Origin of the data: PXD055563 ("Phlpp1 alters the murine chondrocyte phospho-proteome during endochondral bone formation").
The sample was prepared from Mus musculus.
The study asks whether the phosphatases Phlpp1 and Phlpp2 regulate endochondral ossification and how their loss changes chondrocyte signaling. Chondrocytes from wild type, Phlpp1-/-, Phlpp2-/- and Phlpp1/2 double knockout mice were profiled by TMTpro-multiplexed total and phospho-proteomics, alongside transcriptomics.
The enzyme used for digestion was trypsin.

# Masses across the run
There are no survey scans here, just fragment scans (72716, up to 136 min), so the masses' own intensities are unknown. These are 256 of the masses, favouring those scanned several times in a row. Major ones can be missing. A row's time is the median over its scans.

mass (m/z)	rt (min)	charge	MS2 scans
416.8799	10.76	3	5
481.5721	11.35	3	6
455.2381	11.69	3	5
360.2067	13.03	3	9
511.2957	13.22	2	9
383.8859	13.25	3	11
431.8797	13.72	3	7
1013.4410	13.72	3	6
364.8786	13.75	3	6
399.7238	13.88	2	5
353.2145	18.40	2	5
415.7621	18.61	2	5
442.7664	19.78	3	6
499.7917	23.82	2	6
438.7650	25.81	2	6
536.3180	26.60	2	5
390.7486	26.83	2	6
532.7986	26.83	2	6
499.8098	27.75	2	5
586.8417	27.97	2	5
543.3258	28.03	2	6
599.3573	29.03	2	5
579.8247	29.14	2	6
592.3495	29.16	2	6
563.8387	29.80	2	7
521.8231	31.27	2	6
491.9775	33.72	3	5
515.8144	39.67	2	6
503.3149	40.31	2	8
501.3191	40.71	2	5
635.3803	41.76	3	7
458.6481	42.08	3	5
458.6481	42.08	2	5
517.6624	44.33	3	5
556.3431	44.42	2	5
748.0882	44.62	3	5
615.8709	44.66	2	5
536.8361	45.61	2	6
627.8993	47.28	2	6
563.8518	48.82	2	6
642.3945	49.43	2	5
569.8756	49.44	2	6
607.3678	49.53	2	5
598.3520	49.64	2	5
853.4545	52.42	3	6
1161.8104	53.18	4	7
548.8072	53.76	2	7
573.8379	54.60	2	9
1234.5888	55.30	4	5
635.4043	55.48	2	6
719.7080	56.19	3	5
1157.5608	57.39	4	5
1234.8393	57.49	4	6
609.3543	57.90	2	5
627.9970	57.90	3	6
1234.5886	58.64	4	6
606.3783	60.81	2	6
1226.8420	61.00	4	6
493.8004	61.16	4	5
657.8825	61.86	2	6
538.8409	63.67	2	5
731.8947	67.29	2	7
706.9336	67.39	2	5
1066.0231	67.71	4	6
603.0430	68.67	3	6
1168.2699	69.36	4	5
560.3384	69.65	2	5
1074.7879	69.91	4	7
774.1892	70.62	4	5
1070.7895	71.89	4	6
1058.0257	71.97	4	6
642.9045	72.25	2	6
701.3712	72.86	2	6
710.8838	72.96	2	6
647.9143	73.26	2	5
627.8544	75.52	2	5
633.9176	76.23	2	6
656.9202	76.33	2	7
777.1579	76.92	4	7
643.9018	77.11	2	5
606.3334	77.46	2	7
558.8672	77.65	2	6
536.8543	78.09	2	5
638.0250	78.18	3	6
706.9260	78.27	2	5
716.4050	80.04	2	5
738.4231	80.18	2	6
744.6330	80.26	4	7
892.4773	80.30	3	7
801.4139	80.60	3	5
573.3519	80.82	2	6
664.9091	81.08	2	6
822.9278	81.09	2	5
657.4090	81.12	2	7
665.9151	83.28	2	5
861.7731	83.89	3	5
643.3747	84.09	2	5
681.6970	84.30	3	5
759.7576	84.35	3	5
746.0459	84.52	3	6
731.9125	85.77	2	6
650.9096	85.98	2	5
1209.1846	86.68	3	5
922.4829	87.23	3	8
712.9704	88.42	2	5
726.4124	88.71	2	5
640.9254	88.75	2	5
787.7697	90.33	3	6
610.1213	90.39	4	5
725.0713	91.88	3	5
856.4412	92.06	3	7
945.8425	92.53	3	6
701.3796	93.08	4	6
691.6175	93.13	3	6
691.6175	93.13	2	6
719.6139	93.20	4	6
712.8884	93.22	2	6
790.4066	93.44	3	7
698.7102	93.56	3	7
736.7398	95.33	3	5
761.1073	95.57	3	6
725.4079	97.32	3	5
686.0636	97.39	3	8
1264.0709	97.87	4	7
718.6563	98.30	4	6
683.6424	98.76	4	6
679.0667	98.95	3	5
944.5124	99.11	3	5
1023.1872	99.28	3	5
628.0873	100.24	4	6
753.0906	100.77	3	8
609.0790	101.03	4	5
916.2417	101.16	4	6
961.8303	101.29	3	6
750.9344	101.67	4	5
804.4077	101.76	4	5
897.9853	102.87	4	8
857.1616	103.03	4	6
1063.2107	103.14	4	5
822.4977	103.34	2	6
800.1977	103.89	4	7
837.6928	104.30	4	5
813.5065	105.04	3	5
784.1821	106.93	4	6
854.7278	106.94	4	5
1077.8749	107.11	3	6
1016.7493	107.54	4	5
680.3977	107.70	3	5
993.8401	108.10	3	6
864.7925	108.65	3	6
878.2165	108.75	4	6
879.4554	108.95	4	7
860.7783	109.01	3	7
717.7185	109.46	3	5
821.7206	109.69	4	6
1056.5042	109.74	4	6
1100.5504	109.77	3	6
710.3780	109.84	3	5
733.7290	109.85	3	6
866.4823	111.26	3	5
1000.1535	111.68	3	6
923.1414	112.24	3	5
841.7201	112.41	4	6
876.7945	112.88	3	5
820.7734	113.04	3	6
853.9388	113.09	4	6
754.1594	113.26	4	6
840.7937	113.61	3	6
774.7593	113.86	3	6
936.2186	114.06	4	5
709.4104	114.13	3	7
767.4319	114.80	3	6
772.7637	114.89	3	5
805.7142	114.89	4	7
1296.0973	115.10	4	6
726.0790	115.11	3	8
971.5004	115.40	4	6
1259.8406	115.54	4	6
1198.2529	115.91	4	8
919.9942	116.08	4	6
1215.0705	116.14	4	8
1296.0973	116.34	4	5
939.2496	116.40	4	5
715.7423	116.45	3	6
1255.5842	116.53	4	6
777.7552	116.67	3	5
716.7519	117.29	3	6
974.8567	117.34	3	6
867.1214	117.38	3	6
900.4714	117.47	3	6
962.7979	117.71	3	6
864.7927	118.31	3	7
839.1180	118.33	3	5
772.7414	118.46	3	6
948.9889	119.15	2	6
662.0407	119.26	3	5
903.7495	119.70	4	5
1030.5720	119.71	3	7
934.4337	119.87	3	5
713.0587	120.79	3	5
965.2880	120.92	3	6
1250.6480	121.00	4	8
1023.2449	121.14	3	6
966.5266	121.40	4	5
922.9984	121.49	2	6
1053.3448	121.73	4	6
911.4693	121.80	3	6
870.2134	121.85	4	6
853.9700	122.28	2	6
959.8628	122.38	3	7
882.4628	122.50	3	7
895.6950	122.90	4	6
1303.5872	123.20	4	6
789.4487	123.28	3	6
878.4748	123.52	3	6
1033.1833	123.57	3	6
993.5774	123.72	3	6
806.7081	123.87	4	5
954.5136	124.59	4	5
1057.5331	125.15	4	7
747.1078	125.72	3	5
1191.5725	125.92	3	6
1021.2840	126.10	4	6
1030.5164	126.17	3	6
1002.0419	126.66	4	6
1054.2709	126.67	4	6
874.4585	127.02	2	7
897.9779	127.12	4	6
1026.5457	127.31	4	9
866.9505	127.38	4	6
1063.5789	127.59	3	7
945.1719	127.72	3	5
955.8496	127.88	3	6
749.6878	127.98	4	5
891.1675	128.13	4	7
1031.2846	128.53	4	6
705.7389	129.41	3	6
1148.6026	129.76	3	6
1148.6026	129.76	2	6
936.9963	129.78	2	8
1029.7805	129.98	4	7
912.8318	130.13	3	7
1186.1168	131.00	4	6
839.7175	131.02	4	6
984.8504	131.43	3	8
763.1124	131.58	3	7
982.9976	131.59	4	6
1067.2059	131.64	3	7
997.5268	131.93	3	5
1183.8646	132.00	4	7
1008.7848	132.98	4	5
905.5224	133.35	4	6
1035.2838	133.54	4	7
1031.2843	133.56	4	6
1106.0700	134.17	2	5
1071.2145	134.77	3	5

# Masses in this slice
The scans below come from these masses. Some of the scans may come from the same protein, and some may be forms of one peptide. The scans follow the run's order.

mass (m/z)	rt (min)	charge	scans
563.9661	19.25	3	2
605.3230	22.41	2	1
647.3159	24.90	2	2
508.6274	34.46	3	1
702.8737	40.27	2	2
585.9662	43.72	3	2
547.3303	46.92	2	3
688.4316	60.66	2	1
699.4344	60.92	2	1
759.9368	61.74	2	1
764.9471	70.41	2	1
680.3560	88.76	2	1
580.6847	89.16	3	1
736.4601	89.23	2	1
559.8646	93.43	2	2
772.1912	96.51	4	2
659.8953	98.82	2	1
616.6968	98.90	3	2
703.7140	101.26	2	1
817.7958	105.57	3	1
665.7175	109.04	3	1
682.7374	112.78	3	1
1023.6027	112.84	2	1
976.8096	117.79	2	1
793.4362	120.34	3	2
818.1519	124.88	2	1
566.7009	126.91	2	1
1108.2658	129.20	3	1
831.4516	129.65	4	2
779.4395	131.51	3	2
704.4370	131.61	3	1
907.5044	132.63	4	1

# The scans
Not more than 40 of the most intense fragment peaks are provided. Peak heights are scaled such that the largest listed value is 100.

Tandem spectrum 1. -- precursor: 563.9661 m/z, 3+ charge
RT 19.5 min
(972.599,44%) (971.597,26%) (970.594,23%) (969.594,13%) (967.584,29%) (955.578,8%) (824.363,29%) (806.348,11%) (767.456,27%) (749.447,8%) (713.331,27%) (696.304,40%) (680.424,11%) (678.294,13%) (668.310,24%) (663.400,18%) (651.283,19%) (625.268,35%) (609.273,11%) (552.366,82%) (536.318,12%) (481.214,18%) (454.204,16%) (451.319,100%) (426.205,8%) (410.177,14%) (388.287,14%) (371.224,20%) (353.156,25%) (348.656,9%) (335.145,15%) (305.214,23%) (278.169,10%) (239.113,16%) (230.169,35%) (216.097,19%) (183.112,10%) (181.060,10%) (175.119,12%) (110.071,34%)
Peak assignments:
m/z 451.319: y1
m/z 552.366: y2
m/z 680.424: y3
m/z 767.456: y4
m/z 216.097: b2
m/z 353.156: b3
m/z 454.204: b4
m/z 625.268: b6
m/z 696.304: b7
m/z 348.656: b7^2
m/z 824.363: b8
m/z 663.400: y3-NH3
m/z 749.447: y4-H2O
m/z 335.145: b3-H2O
m/z 678.294: b7-H2O
m/z 806.348: b8-H2O
m/z 426.205: a4
m/z 668.310: a7
m/z 239.113: internal HT
m/z 410.177: internal HTGN
m/z 110.071: imm(H)
m/z 305.214: cleaved tag
Sequences that fit:
* SQHTGNAQVSQTK(+304.21) (confidence 99%)

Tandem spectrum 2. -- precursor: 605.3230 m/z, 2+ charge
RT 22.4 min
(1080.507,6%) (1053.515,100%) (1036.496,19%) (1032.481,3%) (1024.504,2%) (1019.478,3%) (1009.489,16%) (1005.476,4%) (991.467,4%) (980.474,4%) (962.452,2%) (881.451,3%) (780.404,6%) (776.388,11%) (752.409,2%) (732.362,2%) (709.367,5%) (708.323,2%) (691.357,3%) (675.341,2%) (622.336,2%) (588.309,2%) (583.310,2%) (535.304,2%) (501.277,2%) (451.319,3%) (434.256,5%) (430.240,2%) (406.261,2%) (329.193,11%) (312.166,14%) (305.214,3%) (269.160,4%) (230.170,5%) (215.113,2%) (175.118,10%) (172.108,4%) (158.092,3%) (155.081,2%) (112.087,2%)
Peak assignments:
m/z 175.118: y1
m/z 329.193: y3
m/z 430.240: y4
m/z 501.277: y5
m/z 588.309: y6
m/z 675.341: y7
m/z 776.388: y8
m/z 434.256: b1
m/z 535.304: b2
m/z 622.336: b3
m/z 709.367: b4
m/z 780.404: b5
m/z 881.451: b6
m/z 158.092: y1-NH3
m/z 215.113: y2-NH3
m/z 312.166: y3-NH3
m/z 691.357: b4-H2O
m/z 406.261: a1
m/z 752.409: a5
m/z 112.087: imm(R-NH3)
m/z 305.214: cleaved tag
Sequences that fit:
* (+304.21)-ETSSATPGR (confidence 99%)

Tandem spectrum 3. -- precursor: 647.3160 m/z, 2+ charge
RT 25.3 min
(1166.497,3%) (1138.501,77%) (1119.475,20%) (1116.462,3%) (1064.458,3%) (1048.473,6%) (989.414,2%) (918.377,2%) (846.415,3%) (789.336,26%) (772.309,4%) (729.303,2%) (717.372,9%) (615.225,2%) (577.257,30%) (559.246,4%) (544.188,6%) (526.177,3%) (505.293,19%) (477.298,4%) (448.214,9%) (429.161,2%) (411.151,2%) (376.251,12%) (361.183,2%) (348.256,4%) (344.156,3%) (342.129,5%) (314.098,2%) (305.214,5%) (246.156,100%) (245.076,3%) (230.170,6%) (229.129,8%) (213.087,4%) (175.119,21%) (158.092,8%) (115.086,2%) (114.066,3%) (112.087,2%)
Peak assignments:
m/z 175.119: y1
m/z 246.156: y2
m/z 361.183: y3
m/z 448.214: y4
m/z 577.257: y5
m/z 789.336: y7
m/z 918.377: y8
m/z 376.251: b1
m/z 505.293: b2
m/z 717.372: b4
m/z 846.415: b5
m/z 1048.473: b7
m/z 158.092: y1-NH3
m/z 229.129: y2-NH3
m/z 344.156: y3-NH3
m/z 559.246: y5-H2O
m/z 772.309: y7-NH3
m/z 348.256: a1
m/z 477.298: a2
m/z 213.087: internal PD
m/z 245.076: internal DE
m/z 342.129: internal EPD
m/z 429.161: internal PDES
m/z 544.188: internal PDESN(+0.98)
m/z 615.225: internal PDESN(+0.98)A
m/z 112.087: imm(R-NH3)
m/z 305.214: cleaved tag
Sequences that fit:
* (+304.21)-AEPDESN(+0.98)AR (confidence 99%)

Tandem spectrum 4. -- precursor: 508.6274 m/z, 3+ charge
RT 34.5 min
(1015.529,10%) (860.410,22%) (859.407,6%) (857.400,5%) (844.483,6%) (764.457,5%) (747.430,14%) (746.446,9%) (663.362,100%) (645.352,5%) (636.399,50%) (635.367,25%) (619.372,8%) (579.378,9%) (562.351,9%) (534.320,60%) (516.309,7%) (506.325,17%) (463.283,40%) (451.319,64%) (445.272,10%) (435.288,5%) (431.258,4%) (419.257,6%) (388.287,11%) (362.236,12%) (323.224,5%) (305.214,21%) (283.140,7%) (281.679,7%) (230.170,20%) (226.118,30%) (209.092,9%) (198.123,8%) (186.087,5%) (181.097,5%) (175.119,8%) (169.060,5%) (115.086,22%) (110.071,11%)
Peak assignments:
m/z 451.319: y1
m/z 579.378: y2
m/z 636.399: y3
m/z 764.457: y4
m/z 431.258: y5^2
m/z 362.236: b1
m/z 463.283: b2
m/z 534.320: b3
m/z 663.362: b4
m/z 562.351: y2-NH3
m/z 281.679: y2-NH3^2
m/z 619.372: y3-NH3
m/z 746.446: y4-H2O
m/z 747.430: y4-NH3
m/z 844.483: y5-NH3
m/z 445.272: b2-H2O
m/z 516.309: b3-H2O
m/z 645.352: b4-H2O
m/z 435.288: a2
m/z 506.325: a3
m/z 635.367: a4
m/z 186.087: internal QG
m/z 198.123: internal PQ-CO
m/z 226.118: internal PQ
m/z 283.140: internal PQG
m/z 305.214: cleaved tag
Sequences that fit:
* (+304.21)-GTAEPQGQK(+304.21) (confidence 99%)

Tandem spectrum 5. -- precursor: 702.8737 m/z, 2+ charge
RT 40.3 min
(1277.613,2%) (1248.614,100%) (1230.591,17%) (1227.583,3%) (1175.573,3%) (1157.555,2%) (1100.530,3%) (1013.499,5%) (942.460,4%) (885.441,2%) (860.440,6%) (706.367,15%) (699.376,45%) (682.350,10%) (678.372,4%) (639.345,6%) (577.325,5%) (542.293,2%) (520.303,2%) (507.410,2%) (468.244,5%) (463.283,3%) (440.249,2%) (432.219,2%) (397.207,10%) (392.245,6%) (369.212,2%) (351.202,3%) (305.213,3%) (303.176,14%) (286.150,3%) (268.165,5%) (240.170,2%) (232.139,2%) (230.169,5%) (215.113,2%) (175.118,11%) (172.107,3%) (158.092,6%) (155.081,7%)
Peak assignments:
m/z 175.118: y1
m/z 232.139: y2
m/z 303.176: y3
m/z 432.219: y4
m/z 699.376: y7
m/z 885.441: y9
m/z 942.460: y10
m/z 1013.499: y11
m/z 392.245: b1
m/z 463.283: b2
m/z 520.303: b3
m/z 577.325: b4
m/z 706.367: b5
m/z 860.440: b7
m/z 158.092: y1-NH3
m/z 215.113: y2-NH3
m/z 286.150: y3-NH3
m/z 682.350: y7-NH3
m/z 678.372: a5
m/z 155.081: internal PG
m/z 268.165: internal PGL
m/z 397.207: internal EPGL
m/z 468.244: internal PGLEA
m/z 305.213: cleaved tag
Sequences that fit:
* (+304.21)-SAGGEPGLEAGR (confidence 99%)

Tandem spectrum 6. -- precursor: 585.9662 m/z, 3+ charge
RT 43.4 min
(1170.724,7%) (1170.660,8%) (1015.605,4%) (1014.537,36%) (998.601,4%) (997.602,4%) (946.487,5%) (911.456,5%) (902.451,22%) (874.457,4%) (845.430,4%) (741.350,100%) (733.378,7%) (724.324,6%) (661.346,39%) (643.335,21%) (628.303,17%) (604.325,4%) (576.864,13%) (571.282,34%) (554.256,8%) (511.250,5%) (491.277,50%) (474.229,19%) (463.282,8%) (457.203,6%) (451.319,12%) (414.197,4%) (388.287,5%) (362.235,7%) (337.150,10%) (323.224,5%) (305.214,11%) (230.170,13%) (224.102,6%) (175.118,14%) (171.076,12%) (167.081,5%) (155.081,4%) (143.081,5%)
Peak assignments:
m/z 175.118: y1
m/z 474.229: y4
m/z 571.282: y5
m/z 628.303: y6
m/z 741.350: y7
m/z 911.456: y9
m/z 362.235: b1
m/z 491.277: b2
m/z 604.325: b3
m/z 661.346: b4
m/z 845.430: b6
m/z 902.451: b7
m/z 457.203: y4-NH3
m/z 554.256: y5-NH3
m/z 724.324: y7-NH3
m/z 643.335: b4-H2O
m/z 463.282: a2
m/z 874.457: a7
m/z 143.081: internal P(+15.99)G-CO
m/z 155.081: internal GP
m/z 171.076: internal P(+15.99)G
m/z 305.214: cleaved tag
Sequences that fit:
* (+304.21)-GEP(+15.99)GPSGLP(+15.99)GPP(+15.99)GER (confidence 75%)

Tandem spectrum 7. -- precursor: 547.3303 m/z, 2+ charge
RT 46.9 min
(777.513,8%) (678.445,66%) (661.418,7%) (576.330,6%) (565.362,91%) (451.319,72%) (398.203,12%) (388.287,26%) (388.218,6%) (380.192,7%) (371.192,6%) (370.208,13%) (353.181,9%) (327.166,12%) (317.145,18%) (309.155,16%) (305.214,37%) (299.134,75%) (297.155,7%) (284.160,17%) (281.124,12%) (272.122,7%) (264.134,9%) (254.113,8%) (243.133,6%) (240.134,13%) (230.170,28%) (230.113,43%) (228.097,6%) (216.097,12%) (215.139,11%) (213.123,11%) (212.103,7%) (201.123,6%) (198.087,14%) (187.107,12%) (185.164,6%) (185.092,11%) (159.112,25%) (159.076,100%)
Peak assignments:
m/z 451.319: y1
m/z 565.362: y2
m/z 678.445: y3
m/z 777.513: y4
m/z 159.076: b2
m/z 230.113: b3
m/z 317.145: b4
m/z 661.418: y3-NH3
m/z 212.103: b3-H2O
m/z 299.134: b4-H2O
m/z 398.203: b5-H2O
m/z 159.112: internal SV-CO
m/z 187.107: internal SV
m/z 198.087: internal GAS-H2O
m/z 216.097: internal GAS
m/z 305.214: cleaved tag
Sequences that fit:
* TGASVLNK(+304.21) (confidence 99%)

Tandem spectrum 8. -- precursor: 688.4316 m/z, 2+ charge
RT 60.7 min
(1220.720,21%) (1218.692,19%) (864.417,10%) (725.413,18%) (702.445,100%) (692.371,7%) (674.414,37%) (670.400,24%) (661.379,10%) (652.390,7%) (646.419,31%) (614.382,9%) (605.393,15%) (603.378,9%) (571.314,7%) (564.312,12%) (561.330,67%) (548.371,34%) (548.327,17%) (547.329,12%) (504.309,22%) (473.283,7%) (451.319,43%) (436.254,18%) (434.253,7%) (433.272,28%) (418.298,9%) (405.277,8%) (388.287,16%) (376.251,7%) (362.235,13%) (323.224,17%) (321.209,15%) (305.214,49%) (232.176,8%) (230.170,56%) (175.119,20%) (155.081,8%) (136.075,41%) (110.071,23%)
Peak assignments:
m/z 451.319: y1
m/z 548.371: y2
m/z 605.393: y3
m/z 702.445: y4
m/z 362.235: b1
m/z 433.272: b2
m/z 504.309: b3
m/z 561.330: b4
m/z 674.414: b5
m/z 405.277: a2
m/z 646.419: a5
m/z 155.081: internal PG
m/z 305.214: cleaved tag
Sequences that fit:
* (+304.21)-GAAGLPGPK(+304.21) (confidence 99%)

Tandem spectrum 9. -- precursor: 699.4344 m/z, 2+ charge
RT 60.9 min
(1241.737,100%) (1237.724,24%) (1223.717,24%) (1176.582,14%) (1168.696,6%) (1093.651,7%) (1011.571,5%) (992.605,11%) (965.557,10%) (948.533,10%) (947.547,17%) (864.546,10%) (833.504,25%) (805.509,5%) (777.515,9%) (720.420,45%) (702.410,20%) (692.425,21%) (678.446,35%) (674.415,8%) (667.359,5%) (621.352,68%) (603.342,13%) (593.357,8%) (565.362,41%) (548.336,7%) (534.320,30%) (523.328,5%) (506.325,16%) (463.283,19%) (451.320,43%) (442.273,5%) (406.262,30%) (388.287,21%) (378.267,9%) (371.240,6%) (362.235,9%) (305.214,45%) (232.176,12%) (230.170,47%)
Relative to scan 7, this peptide measures about 304.21 Da heavier. The peaks in common include that scan's y1, y2, y3 and y4. Moved by the same mass: scan 7's b2 to 463.283, b3 to 534.320, b4 to 621.352.
Peak assignments:
m/z 451.320: y1
m/z 565.362: y2
m/z 678.446: y3
m/z 777.515: y4
m/z 864.546: y5
m/z 992.605: y7
m/z 406.262: b1
m/z 463.283: b2
m/z 534.320: b3
m/z 621.352: b4
m/z 720.420: b5
m/z 833.504: b6
m/z 947.547: b7
m/z 548.336: y2-NH3
m/z 603.342: b4-H2O
m/z 702.410: b5-H2O
m/z 378.267: a1
m/z 506.325: a3
m/z 593.357: a4
m/z 692.425: a5
m/z 805.509: a6
m/z 305.214: cleaved tag
Sequences that fit:
* (+304.21)-TGASVLNK(+304.21) (confidence 99%)

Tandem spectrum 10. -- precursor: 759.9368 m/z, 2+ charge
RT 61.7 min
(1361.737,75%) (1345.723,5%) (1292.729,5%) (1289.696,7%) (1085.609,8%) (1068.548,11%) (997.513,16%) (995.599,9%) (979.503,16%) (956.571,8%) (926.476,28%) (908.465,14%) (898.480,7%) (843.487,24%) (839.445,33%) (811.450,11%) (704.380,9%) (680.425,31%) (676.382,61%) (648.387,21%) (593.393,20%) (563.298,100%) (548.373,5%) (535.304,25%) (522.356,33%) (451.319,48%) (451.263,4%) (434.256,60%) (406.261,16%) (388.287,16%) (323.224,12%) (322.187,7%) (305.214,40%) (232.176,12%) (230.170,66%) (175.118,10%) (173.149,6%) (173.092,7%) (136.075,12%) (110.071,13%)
Peak assignments:
m/z 451.319: y1
m/z 522.356: y2
m/z 593.393: y3
m/z 680.425: y4
m/z 843.487: y5
m/z 956.571: y6
m/z 1085.609: y7
m/z 434.256: b1
m/z 563.298: b2
m/z 676.382: b3
m/z 839.445: b4
m/z 926.476: b5
m/z 997.513: b6
m/z 1068.548: b7
m/z 908.465: b5-H2O
m/z 979.503: b6-H2O
m/z 406.261: a1
m/z 535.304: a2
m/z 648.387: a3
m/z 811.450: a4
m/z 898.480: a5
m/z 136.075: imm(Y)
m/z 305.214: cleaved tag
Sequences that fit:
* (+304.21)-EEIYSAAK(+304.21) (confidence 99%)

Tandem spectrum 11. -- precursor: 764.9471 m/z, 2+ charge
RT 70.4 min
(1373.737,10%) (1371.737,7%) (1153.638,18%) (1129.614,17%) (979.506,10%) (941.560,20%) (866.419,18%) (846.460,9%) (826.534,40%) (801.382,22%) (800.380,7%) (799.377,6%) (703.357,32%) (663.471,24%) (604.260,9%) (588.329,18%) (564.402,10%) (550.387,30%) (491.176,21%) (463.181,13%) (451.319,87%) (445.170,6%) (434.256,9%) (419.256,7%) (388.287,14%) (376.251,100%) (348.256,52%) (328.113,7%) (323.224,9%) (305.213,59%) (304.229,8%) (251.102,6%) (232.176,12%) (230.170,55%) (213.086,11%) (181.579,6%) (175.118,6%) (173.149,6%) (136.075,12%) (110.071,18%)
Peak assignments:
m/z 451.319: y1
m/z 550.387: y2
m/z 663.471: y3
m/z 826.534: y4
m/z 941.560: y5
m/z 1153.638: y7
m/z 376.251: b1
m/z 588.329: b3
m/z 703.357: b4
m/z 866.419: b5
m/z 979.506: b6
m/z 348.256: a1
m/z 213.086: internal PD
m/z 328.113: internal PDN(+0.98)
m/z 491.176: internal PDN(+0.98)Y
m/z 604.260: internal PDN(+0.98)YI
m/z 136.075: imm(Y)
m/z 305.213: cleaved tag
Sequences that fit:
* (+304.21)-APDN(+0.98)YIVK(+304.21) (confidence 99%)

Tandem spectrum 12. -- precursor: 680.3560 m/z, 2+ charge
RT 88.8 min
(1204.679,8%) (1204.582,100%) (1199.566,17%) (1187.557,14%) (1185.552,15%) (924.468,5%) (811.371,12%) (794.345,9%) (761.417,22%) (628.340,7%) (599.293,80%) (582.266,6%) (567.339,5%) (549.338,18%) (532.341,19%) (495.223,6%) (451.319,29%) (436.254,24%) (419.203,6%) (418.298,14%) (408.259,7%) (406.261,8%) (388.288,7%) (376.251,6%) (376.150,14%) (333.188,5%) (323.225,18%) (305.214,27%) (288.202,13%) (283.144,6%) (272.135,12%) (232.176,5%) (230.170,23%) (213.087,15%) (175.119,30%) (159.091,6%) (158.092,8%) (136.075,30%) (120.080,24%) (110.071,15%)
Peak assignments:
m/z 175.119: y1
m/z 599.293: y4
m/z 811.371: y6
m/z 436.254: b1
m/z 549.338: b2
m/z 761.417: b4
m/z 158.092: y1-NH3
m/z 272.135: y2-NH3
m/z 419.203: y3-NH3
m/z 582.266: y4-NH3
m/z 794.345: y6-NH3
m/z 408.259: a1
m/z 213.087: internal PD
m/z 376.150: internal PDY
m/z 120.080: imm(F)
m/z 136.075: imm(Y)
m/z 305.214: cleaved tag
Sequences that fit:
* (+304.21)-MLPDYFNR (confidence 99%)

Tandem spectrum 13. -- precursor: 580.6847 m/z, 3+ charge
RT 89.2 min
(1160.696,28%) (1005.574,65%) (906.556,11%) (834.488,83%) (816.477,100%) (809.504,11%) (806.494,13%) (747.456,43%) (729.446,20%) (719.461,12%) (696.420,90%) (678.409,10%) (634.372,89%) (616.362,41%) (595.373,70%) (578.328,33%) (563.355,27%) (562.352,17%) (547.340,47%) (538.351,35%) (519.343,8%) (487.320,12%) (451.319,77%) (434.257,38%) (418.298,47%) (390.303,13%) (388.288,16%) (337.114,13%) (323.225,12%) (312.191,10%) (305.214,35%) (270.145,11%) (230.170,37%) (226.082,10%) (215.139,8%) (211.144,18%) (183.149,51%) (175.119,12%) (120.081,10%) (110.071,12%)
Peak assignments:
m/z 451.319: y1
m/z 538.351: y2
m/z 595.373: y3
m/z 696.420: y4
m/z 809.504: y5
m/z 906.556: y6
m/z 434.257: b1
m/z 547.340: b2
m/z 634.372: b3
m/z 747.456: b4
m/z 834.488: b5
m/z 678.409: y4-H2O
m/z 616.362: b3-H2O
m/z 729.446: b4-H2O
m/z 816.477: b5-H2O
m/z 519.343: a2
m/z 719.461: a4
m/z 806.494: a5
m/z 183.149: internal PI-CO
m/z 211.144: internal PI
m/z 215.139: internal IT
m/z 312.191: internal PIT
m/z 305.214: cleaved tag
Sequences that fit:
* (+304.21)-ELSLSPITGSK(+304.21) (confidence 99%)

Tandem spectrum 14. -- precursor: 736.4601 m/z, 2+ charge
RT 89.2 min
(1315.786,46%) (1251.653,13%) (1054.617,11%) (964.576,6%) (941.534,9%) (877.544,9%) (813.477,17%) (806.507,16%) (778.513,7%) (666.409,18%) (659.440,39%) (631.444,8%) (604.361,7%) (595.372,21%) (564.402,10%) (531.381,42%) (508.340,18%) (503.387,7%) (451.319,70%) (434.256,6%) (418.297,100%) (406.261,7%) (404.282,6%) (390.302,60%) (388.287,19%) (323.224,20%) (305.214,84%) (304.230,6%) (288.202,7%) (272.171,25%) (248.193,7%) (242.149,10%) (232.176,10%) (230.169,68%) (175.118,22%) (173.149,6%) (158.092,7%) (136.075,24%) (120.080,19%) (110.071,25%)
Peak assignments:
m/z 451.319: y1
m/z 508.340: y2
m/z 595.372: y3
m/z 666.409: y4
m/z 813.477: y5
m/z 941.534: y6
m/z 1054.617: y7
m/z 418.297: b1
m/z 531.381: b2
m/z 659.440: b3
m/z 806.507: b4
m/z 877.544: b5
m/z 964.576: b6
m/z 390.302: a1
m/z 503.387: a2
m/z 631.444: a3
m/z 778.513: a4
m/z 242.149: internal IQ
m/z 120.080: imm(F)
m/z 305.214: cleaved tag
Sequences that fit:
* (+304.21)-IIQFASGK(+304.21) (confidence 99%)

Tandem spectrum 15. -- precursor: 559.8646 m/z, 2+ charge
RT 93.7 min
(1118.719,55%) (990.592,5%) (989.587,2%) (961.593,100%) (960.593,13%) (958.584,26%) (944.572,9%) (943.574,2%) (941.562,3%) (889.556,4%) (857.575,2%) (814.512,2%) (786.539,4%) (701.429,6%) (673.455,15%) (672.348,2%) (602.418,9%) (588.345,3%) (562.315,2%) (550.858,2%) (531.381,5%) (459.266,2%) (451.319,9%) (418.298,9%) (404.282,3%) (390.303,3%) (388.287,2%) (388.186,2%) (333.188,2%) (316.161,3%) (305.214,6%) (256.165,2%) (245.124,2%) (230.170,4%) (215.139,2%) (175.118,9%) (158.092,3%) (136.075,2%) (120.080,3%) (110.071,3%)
Peak assignments:
m/z 175.118: y1
m/z 333.188: y3
m/z 701.429: y7
m/z 418.298: b1
m/z 602.418: b3
m/z 673.455: b4
m/z 786.539: b5
m/z 857.575: b6
m/z 158.092: y1-NH3
m/z 245.124: y2-NH3
m/z 316.161: y3-NH3
m/z 390.303: a1
m/z 550.858: precursor-H2O^2
m/z 1118.719: precursor
m/z 305.214: cleaved tag
Sequences that fit:
* (+304.21)-IALALASR (confidence 80%)
* (+304.21)-ILAALASR (confidence 20%)
The order of two neighbouring residues is in doubt.

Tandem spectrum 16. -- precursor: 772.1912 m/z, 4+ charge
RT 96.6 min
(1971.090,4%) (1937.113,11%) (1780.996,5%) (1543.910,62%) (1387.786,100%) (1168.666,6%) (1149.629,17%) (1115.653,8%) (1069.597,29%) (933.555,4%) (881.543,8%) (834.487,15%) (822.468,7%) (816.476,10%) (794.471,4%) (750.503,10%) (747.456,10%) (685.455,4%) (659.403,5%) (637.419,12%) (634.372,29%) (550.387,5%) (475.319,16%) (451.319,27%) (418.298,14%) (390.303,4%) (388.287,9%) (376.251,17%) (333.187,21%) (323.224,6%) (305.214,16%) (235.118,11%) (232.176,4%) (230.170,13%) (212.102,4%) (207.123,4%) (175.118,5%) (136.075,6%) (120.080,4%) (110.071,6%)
Peak assignments:
m/z 451.319: y1
m/z 550.387: y2
m/z 637.419: y3
m/z 750.503: y4
m/z 881.543: y5
m/z 1115.653: y7
m/z 1937.113: y11
m/z 418.298: b1
m/z 634.372: b3
m/z 747.456: b4
m/z 834.487: b5
m/z 933.555: b6
m/z 1149.629: b8
m/z 1971.090: b12
m/z 816.476: b5-H2O
m/z 390.303: a1
m/z 659.403: internal PEK(+304.21)
m/z 822.468: internal PEK(+304.21)Y
m/z 110.071: imm(H)
m/z 136.075: imm(Y)
m/z 305.214: cleaved tag
Sequences that fit:
* (+304.21)-LTDISVTDPEK(+304.21)YPHMLSVK(+304.21) (confidence 99%)

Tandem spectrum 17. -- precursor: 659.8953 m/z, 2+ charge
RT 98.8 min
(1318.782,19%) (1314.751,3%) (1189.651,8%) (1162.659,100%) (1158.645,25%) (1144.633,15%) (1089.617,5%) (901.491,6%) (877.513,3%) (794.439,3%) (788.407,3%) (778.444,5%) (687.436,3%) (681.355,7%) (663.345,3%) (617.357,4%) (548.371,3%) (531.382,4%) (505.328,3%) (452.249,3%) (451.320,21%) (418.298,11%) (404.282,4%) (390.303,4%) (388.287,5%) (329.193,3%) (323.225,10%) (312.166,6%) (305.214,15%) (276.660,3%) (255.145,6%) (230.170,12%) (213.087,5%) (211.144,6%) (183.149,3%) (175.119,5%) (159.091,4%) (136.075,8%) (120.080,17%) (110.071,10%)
Peak assignments:
m/z 175.119: y1
m/z 329.193: y3
m/z 788.407: y7
m/z 901.491: y8
m/z 418.298: b1
m/z 531.382: b2
m/z 778.444: b4
m/z 877.513: b5
m/z 255.145: y2-NH3
m/z 312.166: y3-NH3
m/z 390.303: a1
m/z 1318.782: precursor
m/z 305.214: cleaved tag
Sequences that fit:
* (+304.21)-LLSC(+57.02)VLGPR (confidence 90%)

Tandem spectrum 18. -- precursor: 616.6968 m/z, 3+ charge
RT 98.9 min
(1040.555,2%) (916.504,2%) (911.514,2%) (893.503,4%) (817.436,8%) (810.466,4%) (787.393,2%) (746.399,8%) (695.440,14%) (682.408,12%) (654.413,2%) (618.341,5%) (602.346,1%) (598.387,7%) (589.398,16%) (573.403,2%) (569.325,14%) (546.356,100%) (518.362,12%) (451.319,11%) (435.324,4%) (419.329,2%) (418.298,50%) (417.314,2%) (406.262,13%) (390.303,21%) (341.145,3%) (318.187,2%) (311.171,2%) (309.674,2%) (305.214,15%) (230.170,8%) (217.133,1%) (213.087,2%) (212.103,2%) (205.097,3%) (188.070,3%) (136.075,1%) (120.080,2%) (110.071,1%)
Peak assignments:
m/z 451.319: y1
m/z 598.387: y2
m/z 695.440: y3
m/z 406.262: b1
m/z 569.325: b2
m/z 682.408: b3
m/z 810.466: b4
m/z 911.514: b5
m/z 1040.555: b6
m/z 893.503: b5-H2O
m/z 654.413: a3
m/z 120.080: imm(F)
m/z 136.075: imm(Y)
m/z 305.214: cleaved tag
Sequences that fit:
* (+304.21)-TYIQTELPFK(+304.21) (confidence 99%)

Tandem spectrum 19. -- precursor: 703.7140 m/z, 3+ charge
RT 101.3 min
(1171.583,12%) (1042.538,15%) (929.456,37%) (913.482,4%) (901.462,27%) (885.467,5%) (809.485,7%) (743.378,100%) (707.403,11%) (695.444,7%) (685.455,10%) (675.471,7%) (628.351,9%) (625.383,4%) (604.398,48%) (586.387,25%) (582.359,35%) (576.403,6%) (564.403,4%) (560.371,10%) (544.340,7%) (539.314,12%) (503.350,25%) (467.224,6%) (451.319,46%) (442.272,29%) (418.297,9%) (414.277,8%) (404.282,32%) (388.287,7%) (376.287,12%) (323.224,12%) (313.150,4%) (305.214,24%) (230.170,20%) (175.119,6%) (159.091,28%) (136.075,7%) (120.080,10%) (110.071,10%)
Peak assignments:
m/z 451.319: y1
m/z 582.359: y2
m/z 695.444: y3
m/z 809.485: y4
m/z 442.272: b1
m/z 628.351: b2
m/z 743.378: b3
m/z 929.456: b4
m/z 1042.538: b5
m/z 1171.583: b6
m/z 414.277: a1
m/z 901.462: a4
m/z 110.071: imm(H)
m/z 159.091: imm(W)
m/z 305.214: cleaved tag
Sequences that fit:
* (+304.21)-HWDWLEQNIMK(+304.21) selected as M+1 (confidence 99%)

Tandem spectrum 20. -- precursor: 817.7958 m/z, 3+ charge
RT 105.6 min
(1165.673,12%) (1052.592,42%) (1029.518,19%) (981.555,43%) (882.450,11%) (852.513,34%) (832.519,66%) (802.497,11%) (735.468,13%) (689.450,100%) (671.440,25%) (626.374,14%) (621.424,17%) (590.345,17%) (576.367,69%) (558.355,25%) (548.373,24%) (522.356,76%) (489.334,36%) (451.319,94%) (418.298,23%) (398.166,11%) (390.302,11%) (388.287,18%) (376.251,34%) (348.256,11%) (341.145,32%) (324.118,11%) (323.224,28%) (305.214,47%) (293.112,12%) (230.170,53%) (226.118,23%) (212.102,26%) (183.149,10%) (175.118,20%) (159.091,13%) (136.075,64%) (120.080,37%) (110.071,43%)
Peak assignments:
m/z 451.319: y1
m/z 522.356: y2
m/z 621.424: y3
m/z 735.468: y4
m/z 832.519: y5
m/z 376.251: b1
m/z 489.334: b2
m/z 576.367: b3
m/z 689.450: b4
m/z 852.513: b5
m/z 981.555: b6
m/z 1052.592: b7
m/z 1165.673: b8
m/z 558.355: b3-H2O
m/z 671.440: b4-H2O
m/z 348.256: a1
m/z 548.373: a3
m/z 212.102: internal PN
m/z 226.118: internal PQ
m/z 293.112: internal YE
m/z 341.145: internal PQD
m/z 398.166: internal GPQD
m/z 136.075: imm(Y)
m/z 305.214: cleaved tag
Sequences that fit:
* (+304.21)-ALSIYEALGGPQDPNVAK(+304.21) (confidence 99%)

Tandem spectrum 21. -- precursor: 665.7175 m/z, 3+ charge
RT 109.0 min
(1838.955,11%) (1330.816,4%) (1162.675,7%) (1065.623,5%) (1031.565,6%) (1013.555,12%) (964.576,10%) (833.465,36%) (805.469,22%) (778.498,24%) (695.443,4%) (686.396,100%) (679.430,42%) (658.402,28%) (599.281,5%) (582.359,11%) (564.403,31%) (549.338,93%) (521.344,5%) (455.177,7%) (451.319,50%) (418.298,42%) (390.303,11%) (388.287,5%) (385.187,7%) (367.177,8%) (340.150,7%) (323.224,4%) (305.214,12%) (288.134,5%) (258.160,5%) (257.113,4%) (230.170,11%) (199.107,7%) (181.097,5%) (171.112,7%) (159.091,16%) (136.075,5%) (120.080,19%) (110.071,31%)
Peak assignments:
m/z 451.319: y1
m/z 564.403: y2
m/z 679.430: y3
m/z 778.498: y4
m/z 964.576: y5
m/z 1065.623: y6
m/z 1162.675: y7
m/z 418.298: b1
m/z 549.338: b2
m/z 686.396: b3
m/z 833.465: b4
m/z 1031.565: b6
m/z 1013.555: b6-H2O
m/z 390.303: a1
m/z 521.344: a2
m/z 658.402: a3
m/z 805.469: a4
m/z 171.112: internal PT-CO
m/z 181.097: internal PT-H2O
m/z 199.107: internal PT
m/z 288.134: internal TW
m/z 367.177: internal PTW-H2O
m/z 385.187: internal PTW
m/z 599.281: internal PTWVD
m/z 110.071: imm(H)
m/z 120.080: imm(F)
m/z 159.091: imm(W)
m/z 305.214: cleaved tag
Sequences that fit:
* (+304.21)-IMHFPTWVDLK(+304.21) (confidence 99%)

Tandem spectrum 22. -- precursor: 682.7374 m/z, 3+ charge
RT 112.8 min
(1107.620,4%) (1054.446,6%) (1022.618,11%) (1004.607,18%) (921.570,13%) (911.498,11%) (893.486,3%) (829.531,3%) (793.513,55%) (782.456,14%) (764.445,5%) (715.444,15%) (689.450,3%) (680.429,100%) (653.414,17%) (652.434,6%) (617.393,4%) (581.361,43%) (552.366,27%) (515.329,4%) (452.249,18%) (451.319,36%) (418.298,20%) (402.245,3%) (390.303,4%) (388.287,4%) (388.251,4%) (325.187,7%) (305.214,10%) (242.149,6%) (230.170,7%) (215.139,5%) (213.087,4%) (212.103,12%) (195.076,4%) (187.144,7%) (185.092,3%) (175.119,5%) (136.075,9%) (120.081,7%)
Peak assignments:
m/z 451.319: y1
m/z 552.366: y2
m/z 653.414: y3
m/z 782.456: y4
m/z 911.498: y5
m/z 418.298: b1
m/z 581.361: b2
m/z 680.429: b3
m/z 793.513: b4
m/z 921.570: b5
m/z 1022.618: b6
m/z 764.445: y4-H2O
m/z 893.486: y5-H2O
m/z 1107.620: y7-H2O
m/z 1004.607: b6-H2O
m/z 390.303: a1
m/z 652.434: a3
m/z 187.144: internal TL-CO
m/z 215.139: internal TL
m/z 242.149: internal IQ
m/z 136.075: imm(Y)
m/z 305.214: cleaved tag
Sequences that fit:
* (+304.21)-LYVIQTLEETTK(+304.21) (confidence 99%)

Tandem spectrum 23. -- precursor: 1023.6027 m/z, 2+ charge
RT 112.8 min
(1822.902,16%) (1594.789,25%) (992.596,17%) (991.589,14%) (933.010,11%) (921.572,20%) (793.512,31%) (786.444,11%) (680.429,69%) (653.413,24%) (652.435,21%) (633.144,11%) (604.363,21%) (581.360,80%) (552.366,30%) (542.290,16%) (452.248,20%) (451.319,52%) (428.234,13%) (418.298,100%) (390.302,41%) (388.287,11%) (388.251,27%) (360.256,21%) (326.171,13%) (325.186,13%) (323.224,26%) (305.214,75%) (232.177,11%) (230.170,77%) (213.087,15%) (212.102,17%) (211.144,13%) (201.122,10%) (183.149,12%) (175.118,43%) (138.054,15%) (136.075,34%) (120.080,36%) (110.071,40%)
Same neutral mass as scan 22, in a different charge state and at about the same time. Recurring here: scan 22's b1, b2, b3, b4, b5, y1, y2 and y3.
Peak assignments:
m/z 451.319: y1
m/z 552.366: y2
m/z 653.413: y3
m/z 418.298: b1
m/z 581.360: b2
m/z 680.429: b3
m/z 793.512: b4
m/z 921.572: b5
m/z 390.302: a1
m/z 652.435: a3
m/z 136.075: imm(Y)
m/z 305.214: cleaved tag
Sequences that fit:
* (+304.21)-LYVIQTLEETTK(+304.21) (confidence 99%)

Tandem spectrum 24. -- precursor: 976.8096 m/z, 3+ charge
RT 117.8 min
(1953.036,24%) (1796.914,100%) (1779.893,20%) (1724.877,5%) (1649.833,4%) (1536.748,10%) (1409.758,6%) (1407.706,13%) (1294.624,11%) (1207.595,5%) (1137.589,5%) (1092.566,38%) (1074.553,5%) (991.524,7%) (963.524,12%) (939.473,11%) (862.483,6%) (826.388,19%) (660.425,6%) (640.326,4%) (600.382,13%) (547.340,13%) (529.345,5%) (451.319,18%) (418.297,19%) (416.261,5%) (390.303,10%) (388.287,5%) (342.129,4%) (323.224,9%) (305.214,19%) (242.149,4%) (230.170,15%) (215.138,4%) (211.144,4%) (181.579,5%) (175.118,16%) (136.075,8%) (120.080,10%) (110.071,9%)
Peak assignments:
m/z 451.319: y1
m/z 640.326: b3
m/z 826.388: b5
m/z 939.473: b6
m/z 120.080: imm(F)
m/z 136.075: imm(Y)
m/z 305.214: cleaved tag
Sequences that fit:
* (+304.21)-GYDEGLLTLTPEDWDFC(+57.02)C(+57.02)K(+304.21) selected as M+1 (confidence 60%)

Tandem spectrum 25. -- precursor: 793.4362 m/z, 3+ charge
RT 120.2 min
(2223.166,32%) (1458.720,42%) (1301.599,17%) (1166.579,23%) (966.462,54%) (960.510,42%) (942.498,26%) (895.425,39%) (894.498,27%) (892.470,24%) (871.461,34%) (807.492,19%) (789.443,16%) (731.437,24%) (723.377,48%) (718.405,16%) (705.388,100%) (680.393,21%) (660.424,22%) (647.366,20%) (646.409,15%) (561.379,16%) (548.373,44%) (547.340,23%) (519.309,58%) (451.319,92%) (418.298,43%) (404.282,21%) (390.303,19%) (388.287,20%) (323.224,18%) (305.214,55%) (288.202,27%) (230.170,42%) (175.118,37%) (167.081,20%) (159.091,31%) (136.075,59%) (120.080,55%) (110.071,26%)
Peak assignments:
m/z 451.319: y1
m/z 548.373: y2
m/z 1458.720: y10
m/z 418.298: b1
m/z 547.340: b2
m/z 660.424: b3
m/z 807.492: b4
m/z 390.303: a1
m/z 120.080: imm(F)
m/z 136.075: imm(Y)
m/z 305.214: cleaved tag
Sequences that fit:
* (+304.21)-LELFLPEEYPMAAPK(+304.21), carrying a sodium ion in place of a proton (+21.982 Da) at an undetermined site (confidence 90%)

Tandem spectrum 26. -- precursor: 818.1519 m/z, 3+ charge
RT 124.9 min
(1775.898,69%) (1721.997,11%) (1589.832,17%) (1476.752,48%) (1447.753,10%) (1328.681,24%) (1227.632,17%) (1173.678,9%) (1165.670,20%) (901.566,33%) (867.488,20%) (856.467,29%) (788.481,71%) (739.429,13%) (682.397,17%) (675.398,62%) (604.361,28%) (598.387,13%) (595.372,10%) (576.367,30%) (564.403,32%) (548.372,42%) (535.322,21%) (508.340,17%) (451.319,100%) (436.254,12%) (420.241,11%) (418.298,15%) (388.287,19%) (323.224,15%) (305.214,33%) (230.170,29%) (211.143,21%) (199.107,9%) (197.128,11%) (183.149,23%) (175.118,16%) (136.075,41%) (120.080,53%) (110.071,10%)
Peak assignments:
m/z 451.319: y1
m/z 508.340: y2
m/z 595.372: y3
m/z 682.397: y4
m/z 856.467: y6
m/z 1165.670: y9
m/z 420.241: b1
m/z 604.361: b3
m/z 675.398: b4
m/z 788.481: b5
m/z 901.566: b6
m/z 1173.678: b9
m/z 576.367: a3
m/z 183.149: internal LP-CO
m/z 211.143: internal LP
m/z 305.214: cleaved tag
Sequences that fit:
* (+304.21)-DLAALLQSGLPLVSSSSGK(+304.21) selected as M+1 (confidence 99%)

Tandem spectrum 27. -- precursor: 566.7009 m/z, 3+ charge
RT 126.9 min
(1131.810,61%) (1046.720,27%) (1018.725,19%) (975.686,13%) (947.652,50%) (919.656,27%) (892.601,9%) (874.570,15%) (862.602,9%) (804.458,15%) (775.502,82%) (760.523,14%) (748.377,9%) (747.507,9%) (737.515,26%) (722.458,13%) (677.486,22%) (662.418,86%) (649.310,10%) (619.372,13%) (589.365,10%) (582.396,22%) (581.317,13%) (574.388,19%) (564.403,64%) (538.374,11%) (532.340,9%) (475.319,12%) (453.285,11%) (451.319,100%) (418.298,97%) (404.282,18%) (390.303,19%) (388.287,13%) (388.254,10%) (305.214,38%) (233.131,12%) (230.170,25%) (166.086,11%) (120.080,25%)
Peak assignments:
m/z 451.319: y1
m/z 564.403: y2
m/z 677.486: y3
m/z 418.298: b1
m/z 662.418: b3
m/z 775.502: b4
m/z 874.570: b5
m/z 760.523: y4-CH4SO
m/z 390.303: a1
m/z 747.507: a4
m/z 120.080: imm(F)
m/z 305.214: cleaved tag
Sequences that fit:
* (+304.21)-LPFLVM(+15.99)IIK(+304.21) (confidence 99%)

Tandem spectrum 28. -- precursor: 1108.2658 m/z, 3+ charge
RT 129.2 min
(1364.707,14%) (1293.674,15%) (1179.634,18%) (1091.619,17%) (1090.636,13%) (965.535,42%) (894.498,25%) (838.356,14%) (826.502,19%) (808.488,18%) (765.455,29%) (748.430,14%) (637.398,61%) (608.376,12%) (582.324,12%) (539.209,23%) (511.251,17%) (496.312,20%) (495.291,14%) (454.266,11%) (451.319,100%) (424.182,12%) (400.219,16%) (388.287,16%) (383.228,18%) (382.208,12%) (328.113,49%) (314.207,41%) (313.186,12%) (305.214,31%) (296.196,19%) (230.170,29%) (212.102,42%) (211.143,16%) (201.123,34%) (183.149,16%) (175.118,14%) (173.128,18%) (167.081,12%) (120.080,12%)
Peak assignments:
m/z 451.319: y1
m/z 637.398: y2
m/z 765.455: y3
m/z 383.228: y3^2
m/z 894.498: y4
m/z 965.535: y5
m/z 1179.634: y7
m/z 1293.674: y8
m/z 1364.707: y9
m/z 201.123: b2
m/z 314.207: b3
m/z 826.502: b8
m/z 748.430: y3-NH3
m/z 296.196: b3-H2O
m/z 496.312: b5-H2O
m/z 808.488: b8-H2O
m/z 173.128: a2
m/z 183.149: internal PL-CO
m/z 211.143: internal PL
m/z 212.102: internal PN
m/z 313.186: internal IQA
m/z 328.113: internal PDD
m/z 400.219: internal SIQA
m/z 424.182: internal PNPD
m/z 511.251: internal PLAND
m/z 539.209: internal PNPDD
m/z 305.214: cleaved tag
Sequences that fit:
* TVLLSIQALLSAPNPDDPLANDVAEQWK(+304.21) (confidence 90%)

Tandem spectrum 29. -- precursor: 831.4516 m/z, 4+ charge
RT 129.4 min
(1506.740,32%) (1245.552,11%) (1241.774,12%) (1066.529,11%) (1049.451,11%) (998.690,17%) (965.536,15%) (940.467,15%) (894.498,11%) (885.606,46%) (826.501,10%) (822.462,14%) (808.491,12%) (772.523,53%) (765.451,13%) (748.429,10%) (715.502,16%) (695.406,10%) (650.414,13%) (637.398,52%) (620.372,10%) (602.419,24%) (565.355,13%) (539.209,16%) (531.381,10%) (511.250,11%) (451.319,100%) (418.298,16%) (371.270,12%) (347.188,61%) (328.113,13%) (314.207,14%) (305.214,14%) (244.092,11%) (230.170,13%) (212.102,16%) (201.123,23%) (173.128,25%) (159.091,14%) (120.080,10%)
The same neutral mass as scan 28, at another charge and at about the same time. The peaks in common include scan 28's b2, b3, b8, y1, y2, y3, y4 and y5.
Peak assignments:
m/z 451.319: y1
m/z 637.398: y2
m/z 765.451: y3
m/z 894.498: y4
m/z 965.536: y5
m/z 201.123: b2
m/z 314.207: b3
m/z 826.501: b8
m/z 620.372: y2-NH3
m/z 748.429: y3-NH3
m/z 808.491: b8-H2O
m/z 173.128: a2
m/z 328.113: internal PDD
m/z 511.250: internal PLAND
m/z 539.209: internal PNPDD
m/z 159.091: imm(W)
m/z 305.214: cleaved tag
Sequences that fit:
* TVLLSIQALLSAPNPDDPLANDVAEQWK(+304.21) (confidence 90%)

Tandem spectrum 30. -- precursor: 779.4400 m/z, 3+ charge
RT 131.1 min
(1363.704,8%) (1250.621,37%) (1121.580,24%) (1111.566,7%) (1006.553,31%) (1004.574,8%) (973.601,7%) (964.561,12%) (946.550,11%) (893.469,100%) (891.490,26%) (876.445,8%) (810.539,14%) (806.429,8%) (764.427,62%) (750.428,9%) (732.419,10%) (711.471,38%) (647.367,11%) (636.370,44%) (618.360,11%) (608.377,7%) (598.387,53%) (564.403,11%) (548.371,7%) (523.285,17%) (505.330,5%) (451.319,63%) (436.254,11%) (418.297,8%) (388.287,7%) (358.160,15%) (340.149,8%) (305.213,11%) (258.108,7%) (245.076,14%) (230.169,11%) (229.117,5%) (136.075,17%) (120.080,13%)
Peak assignments:
m/z 451.319: y1
m/z 598.387: y2
m/z 711.471: y3
m/z 810.539: y4
m/z 973.601: y5
m/z 436.254: b1
m/z 523.285: b2
m/z 636.370: b3
m/z 764.427: b4
m/z 893.469: b5
m/z 1006.553: b6
m/z 1121.580: b7
m/z 1250.621: b8
m/z 1363.704: b9
m/z 618.360: b3-H2O
m/z 876.445: b5-NH3
m/z 229.117: internal LD
m/z 245.076: internal DE
m/z 258.108: internal QE
m/z 340.149: internal ELD-H2O
m/z 358.160: internal ELD
m/z 120.080: imm(F)
m/z 136.075: imm(Y)
m/z 305.213: cleaved tag
Sequences that fit:
* (+304.21)-MSLQELDELYVIFK(+304.21) (confidence 99%)
Looks chimeric with: (+304.21)-LSASSLTMESFAFLWAGGR/3 at m/z 779.07, with b2 505.330, b5 750.428, y7 806.429, b7 964.561, y10 1111.566

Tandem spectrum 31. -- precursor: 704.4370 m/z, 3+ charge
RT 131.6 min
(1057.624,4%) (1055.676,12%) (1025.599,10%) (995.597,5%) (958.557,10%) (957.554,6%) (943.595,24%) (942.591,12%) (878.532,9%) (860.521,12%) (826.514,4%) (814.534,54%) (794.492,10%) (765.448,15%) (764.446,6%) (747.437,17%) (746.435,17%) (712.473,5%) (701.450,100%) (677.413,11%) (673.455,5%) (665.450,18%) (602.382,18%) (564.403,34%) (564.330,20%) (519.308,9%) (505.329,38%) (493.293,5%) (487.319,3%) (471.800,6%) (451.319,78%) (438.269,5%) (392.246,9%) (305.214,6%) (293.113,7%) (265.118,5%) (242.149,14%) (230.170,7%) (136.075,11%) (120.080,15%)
Peak assignments:
m/z 451.319: y1
m/z 564.403: y2
m/z 665.450: y3
m/z 794.492: y4
m/z 957.554: y5
m/z 392.246: b1
m/z 505.329: b2
m/z 602.382: b3
m/z 701.450: b4
m/z 814.534: b5
m/z 942.591: b6
m/z 1055.676: b7
m/z 487.319: b2-H2O
m/z 673.455: a4
m/z 242.149: internal IQ
m/z 265.118: internal YE-CO
m/z 293.113: internal YE
m/z 438.269: internal PVIQ
m/z 136.075: imm(Y)
m/z 305.214: cleaved tag
Sequences that fit:
* (+304.21)-SIPVIQIVYETLK(+304.21) (confidence 99%)

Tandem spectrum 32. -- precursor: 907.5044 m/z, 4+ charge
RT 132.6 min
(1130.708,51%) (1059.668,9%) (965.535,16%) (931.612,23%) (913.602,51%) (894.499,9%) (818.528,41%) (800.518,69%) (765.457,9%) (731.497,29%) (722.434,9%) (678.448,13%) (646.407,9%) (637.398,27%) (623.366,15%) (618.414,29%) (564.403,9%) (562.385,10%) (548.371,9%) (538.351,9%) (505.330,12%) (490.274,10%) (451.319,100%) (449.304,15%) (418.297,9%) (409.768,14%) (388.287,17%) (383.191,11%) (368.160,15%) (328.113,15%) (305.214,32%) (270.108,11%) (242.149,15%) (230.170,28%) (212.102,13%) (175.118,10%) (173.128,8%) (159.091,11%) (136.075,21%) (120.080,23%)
Relative to scan 29, this peptide measures about 304.21 Da heavier. Recurring here: that scan's y1, y2, y3, y4 and y5. Shifted by that mass: that scan's b2 to 505.330, b3 to 618.414, b8 to 1130.708.
Peak assignments:
m/z 451.319: y1
m/z 637.398: y2
m/z 765.457: y3
m/z 894.499: y4
m/z 965.535: y5
m/z 505.330: b2
m/z 618.414: b3
m/z 731.497: b4
m/z 818.528: b5
m/z 931.612: b6
m/z 1059.668: b7
m/z 1130.708: b8
m/z 800.518: b5-H2O
m/z 913.602: b6-H2O
m/z 212.102: internal PN
m/z 242.149: internal IQ
m/z 328.113: internal PDD
m/z 159.091: imm(W)
m/z 305.214: cleaved tag
Sequences that fit:
* (+304.21)-TVLLSIQALLSAPNPDDPLANDVAEQWK(+304.21) (confidence 90%)

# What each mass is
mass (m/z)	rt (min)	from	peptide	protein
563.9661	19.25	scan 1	SQHTGNAQVSQTK(+304.21)	Ddx1
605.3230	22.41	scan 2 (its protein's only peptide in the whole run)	(+304.21)-ETSSATPGR	Aff4 (rests on one peptide)
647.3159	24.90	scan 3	(+304.21)-AEPDESN(+0.98)AR	Ube2n
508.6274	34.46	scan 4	(+304.21)-GTAEPQGQK(+304.21)	Abhd16a
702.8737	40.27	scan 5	(+304.21)-SAGGEPGLEAGR	Wiz
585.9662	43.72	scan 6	(+304.21)-GEP(+15.99)GPSGLP(+15.99)GPP(+15.99)GER (uncertain)	Col1a1, if the peptide is right
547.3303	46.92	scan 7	TGASVLNK(+304.21)	Ddx1
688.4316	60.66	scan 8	(+304.21)-GAAGLPGPK(+304.21)	Col1a1
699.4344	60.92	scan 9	(+304.21)-TGASVLNK(+304.21)	Ddx1
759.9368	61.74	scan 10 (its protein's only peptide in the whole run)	(+304.21)-EEIYSAAK(+304.21)	Hsd17b11 (rests on one peptide)
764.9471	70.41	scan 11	(+304.21)-APDN(+0.98)YIVK(+304.21)	Ddx1
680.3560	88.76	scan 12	(+304.21)-MLPDYFNR	Tbc1d8b
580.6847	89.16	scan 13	(+304.21)-ELSLSPITGSK(+304.21)	Wiz
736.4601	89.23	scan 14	(+304.21)-IIQFASGK(+304.21)	Pcyt2
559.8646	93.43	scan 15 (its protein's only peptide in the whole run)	(+304.21)-IALALASR (uncertain)	Ggt7, if the peptide is right (rests on one peptide)
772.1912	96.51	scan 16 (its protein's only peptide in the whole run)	(+304.21)-LTDISVTDPEK(+304.21)YPHMLSVK(+304.21)	Lsm2 (rests on one peptide)
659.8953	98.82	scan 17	(+304.21)-LLSC(+57.02)VLGPR	Abhd16a
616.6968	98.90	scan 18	(+304.21)-TYIQTELPFK(+304.21)	Wiz
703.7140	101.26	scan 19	(+304.21)-HWDWLEQNIMK(+304.21) selected as M+1	Tbc1d8b
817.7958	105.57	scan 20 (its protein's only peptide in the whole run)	(+304.21)-ALSIYEALGGPQDPNVAK(+304.21)	Klc3 (rests on one peptide)
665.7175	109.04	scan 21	(+304.21)-IMHFPTWVDLK(+304.21)	Ddx1
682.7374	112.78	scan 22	(+304.21)-LYVIQTLEETTK(+304.21)	Tbc1d8b
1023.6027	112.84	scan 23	(+304.21)-LYVIQTLEETTK(+304.21)	Tbc1d8b
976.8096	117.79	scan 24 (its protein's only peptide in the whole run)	(+304.21)-GYDEGLLTLTPEDWDFC(+57.02)C(+57.02)K(+304.21) selected as M+1 (uncertain)	Nt5dc1, if the peptide is right (rests on one peptide)
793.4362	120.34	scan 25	(+304.21)-LELFLPEEYPMAAPK(+304.21) + a sodium ion in place of a proton (+21.982 Da) (site open)	Ube2n
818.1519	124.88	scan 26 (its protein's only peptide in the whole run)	(+304.21)-DLAALLQSGLPLVSSSSGK(+304.21) selected as M+1	Apaf1 (rests on one peptide)
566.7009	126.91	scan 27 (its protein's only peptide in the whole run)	(+304.21)-LPFLVM(+15.99)IIK(+304.21)	Cfap20 (rests on one peptide)
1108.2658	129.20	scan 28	TVLLSIQALLSAPNPDDPLANDVAEQWK(+304.21)	Ube2n
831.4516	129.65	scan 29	TVLLSIQALLSAPNPDDPLANDVAEQWK(+304.21)	Ube2n
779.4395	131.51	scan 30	(+304.21)-MSLQELDELYVIFK(+304.21)	Tbc1d8b
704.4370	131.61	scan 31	(+304.21)-SIPVIQIVYETLK(+304.21)	Ddx1
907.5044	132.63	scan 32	(+304.21)-TVLLSIQALLSAPNPDDPLANDVAEQWK(+304.21)	Ube2n

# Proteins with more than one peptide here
- Scans 1, 7, 9, 11, 21 and 31: 5 peptides of ATP-dependent RNA helicase DDX1 (Ddx1, Q91VR5). These scans cover residues 57-69, 83-90, 261-281 and 422-432 of its 740 residues.
- Scans 3, 25, 28, 29 and 32: 3 peptides of Ubiquitin-conjugating enzyme E2 N (Ube2n, P61089). These scans cover residues 25-33, 54-68 and 103-130 of its 152 residues.
- Scans 4 and 17: 2 peptides of Phosphatidylserine lipase ABHD16A (Abhd16a, Q9Z1Q2). These scans cover residues 4-12 and 272-280 of its 558 residues.
- Scans 5, 13 and 18: 3 peptides of Protein Wiz (Wiz, O88286). These scans cover residues 1366-1376, 1406-1415 and 1527-1538 of its 1684 residues.
- Scans 12, 19, 22, 23 and 30: 4 peptides of TBC1 domain family member 8B (Tbc1d8b, A3KGB4). These scans cover residues 90-100, 601-608, 769-780 and 793-806 of its 1114 residues.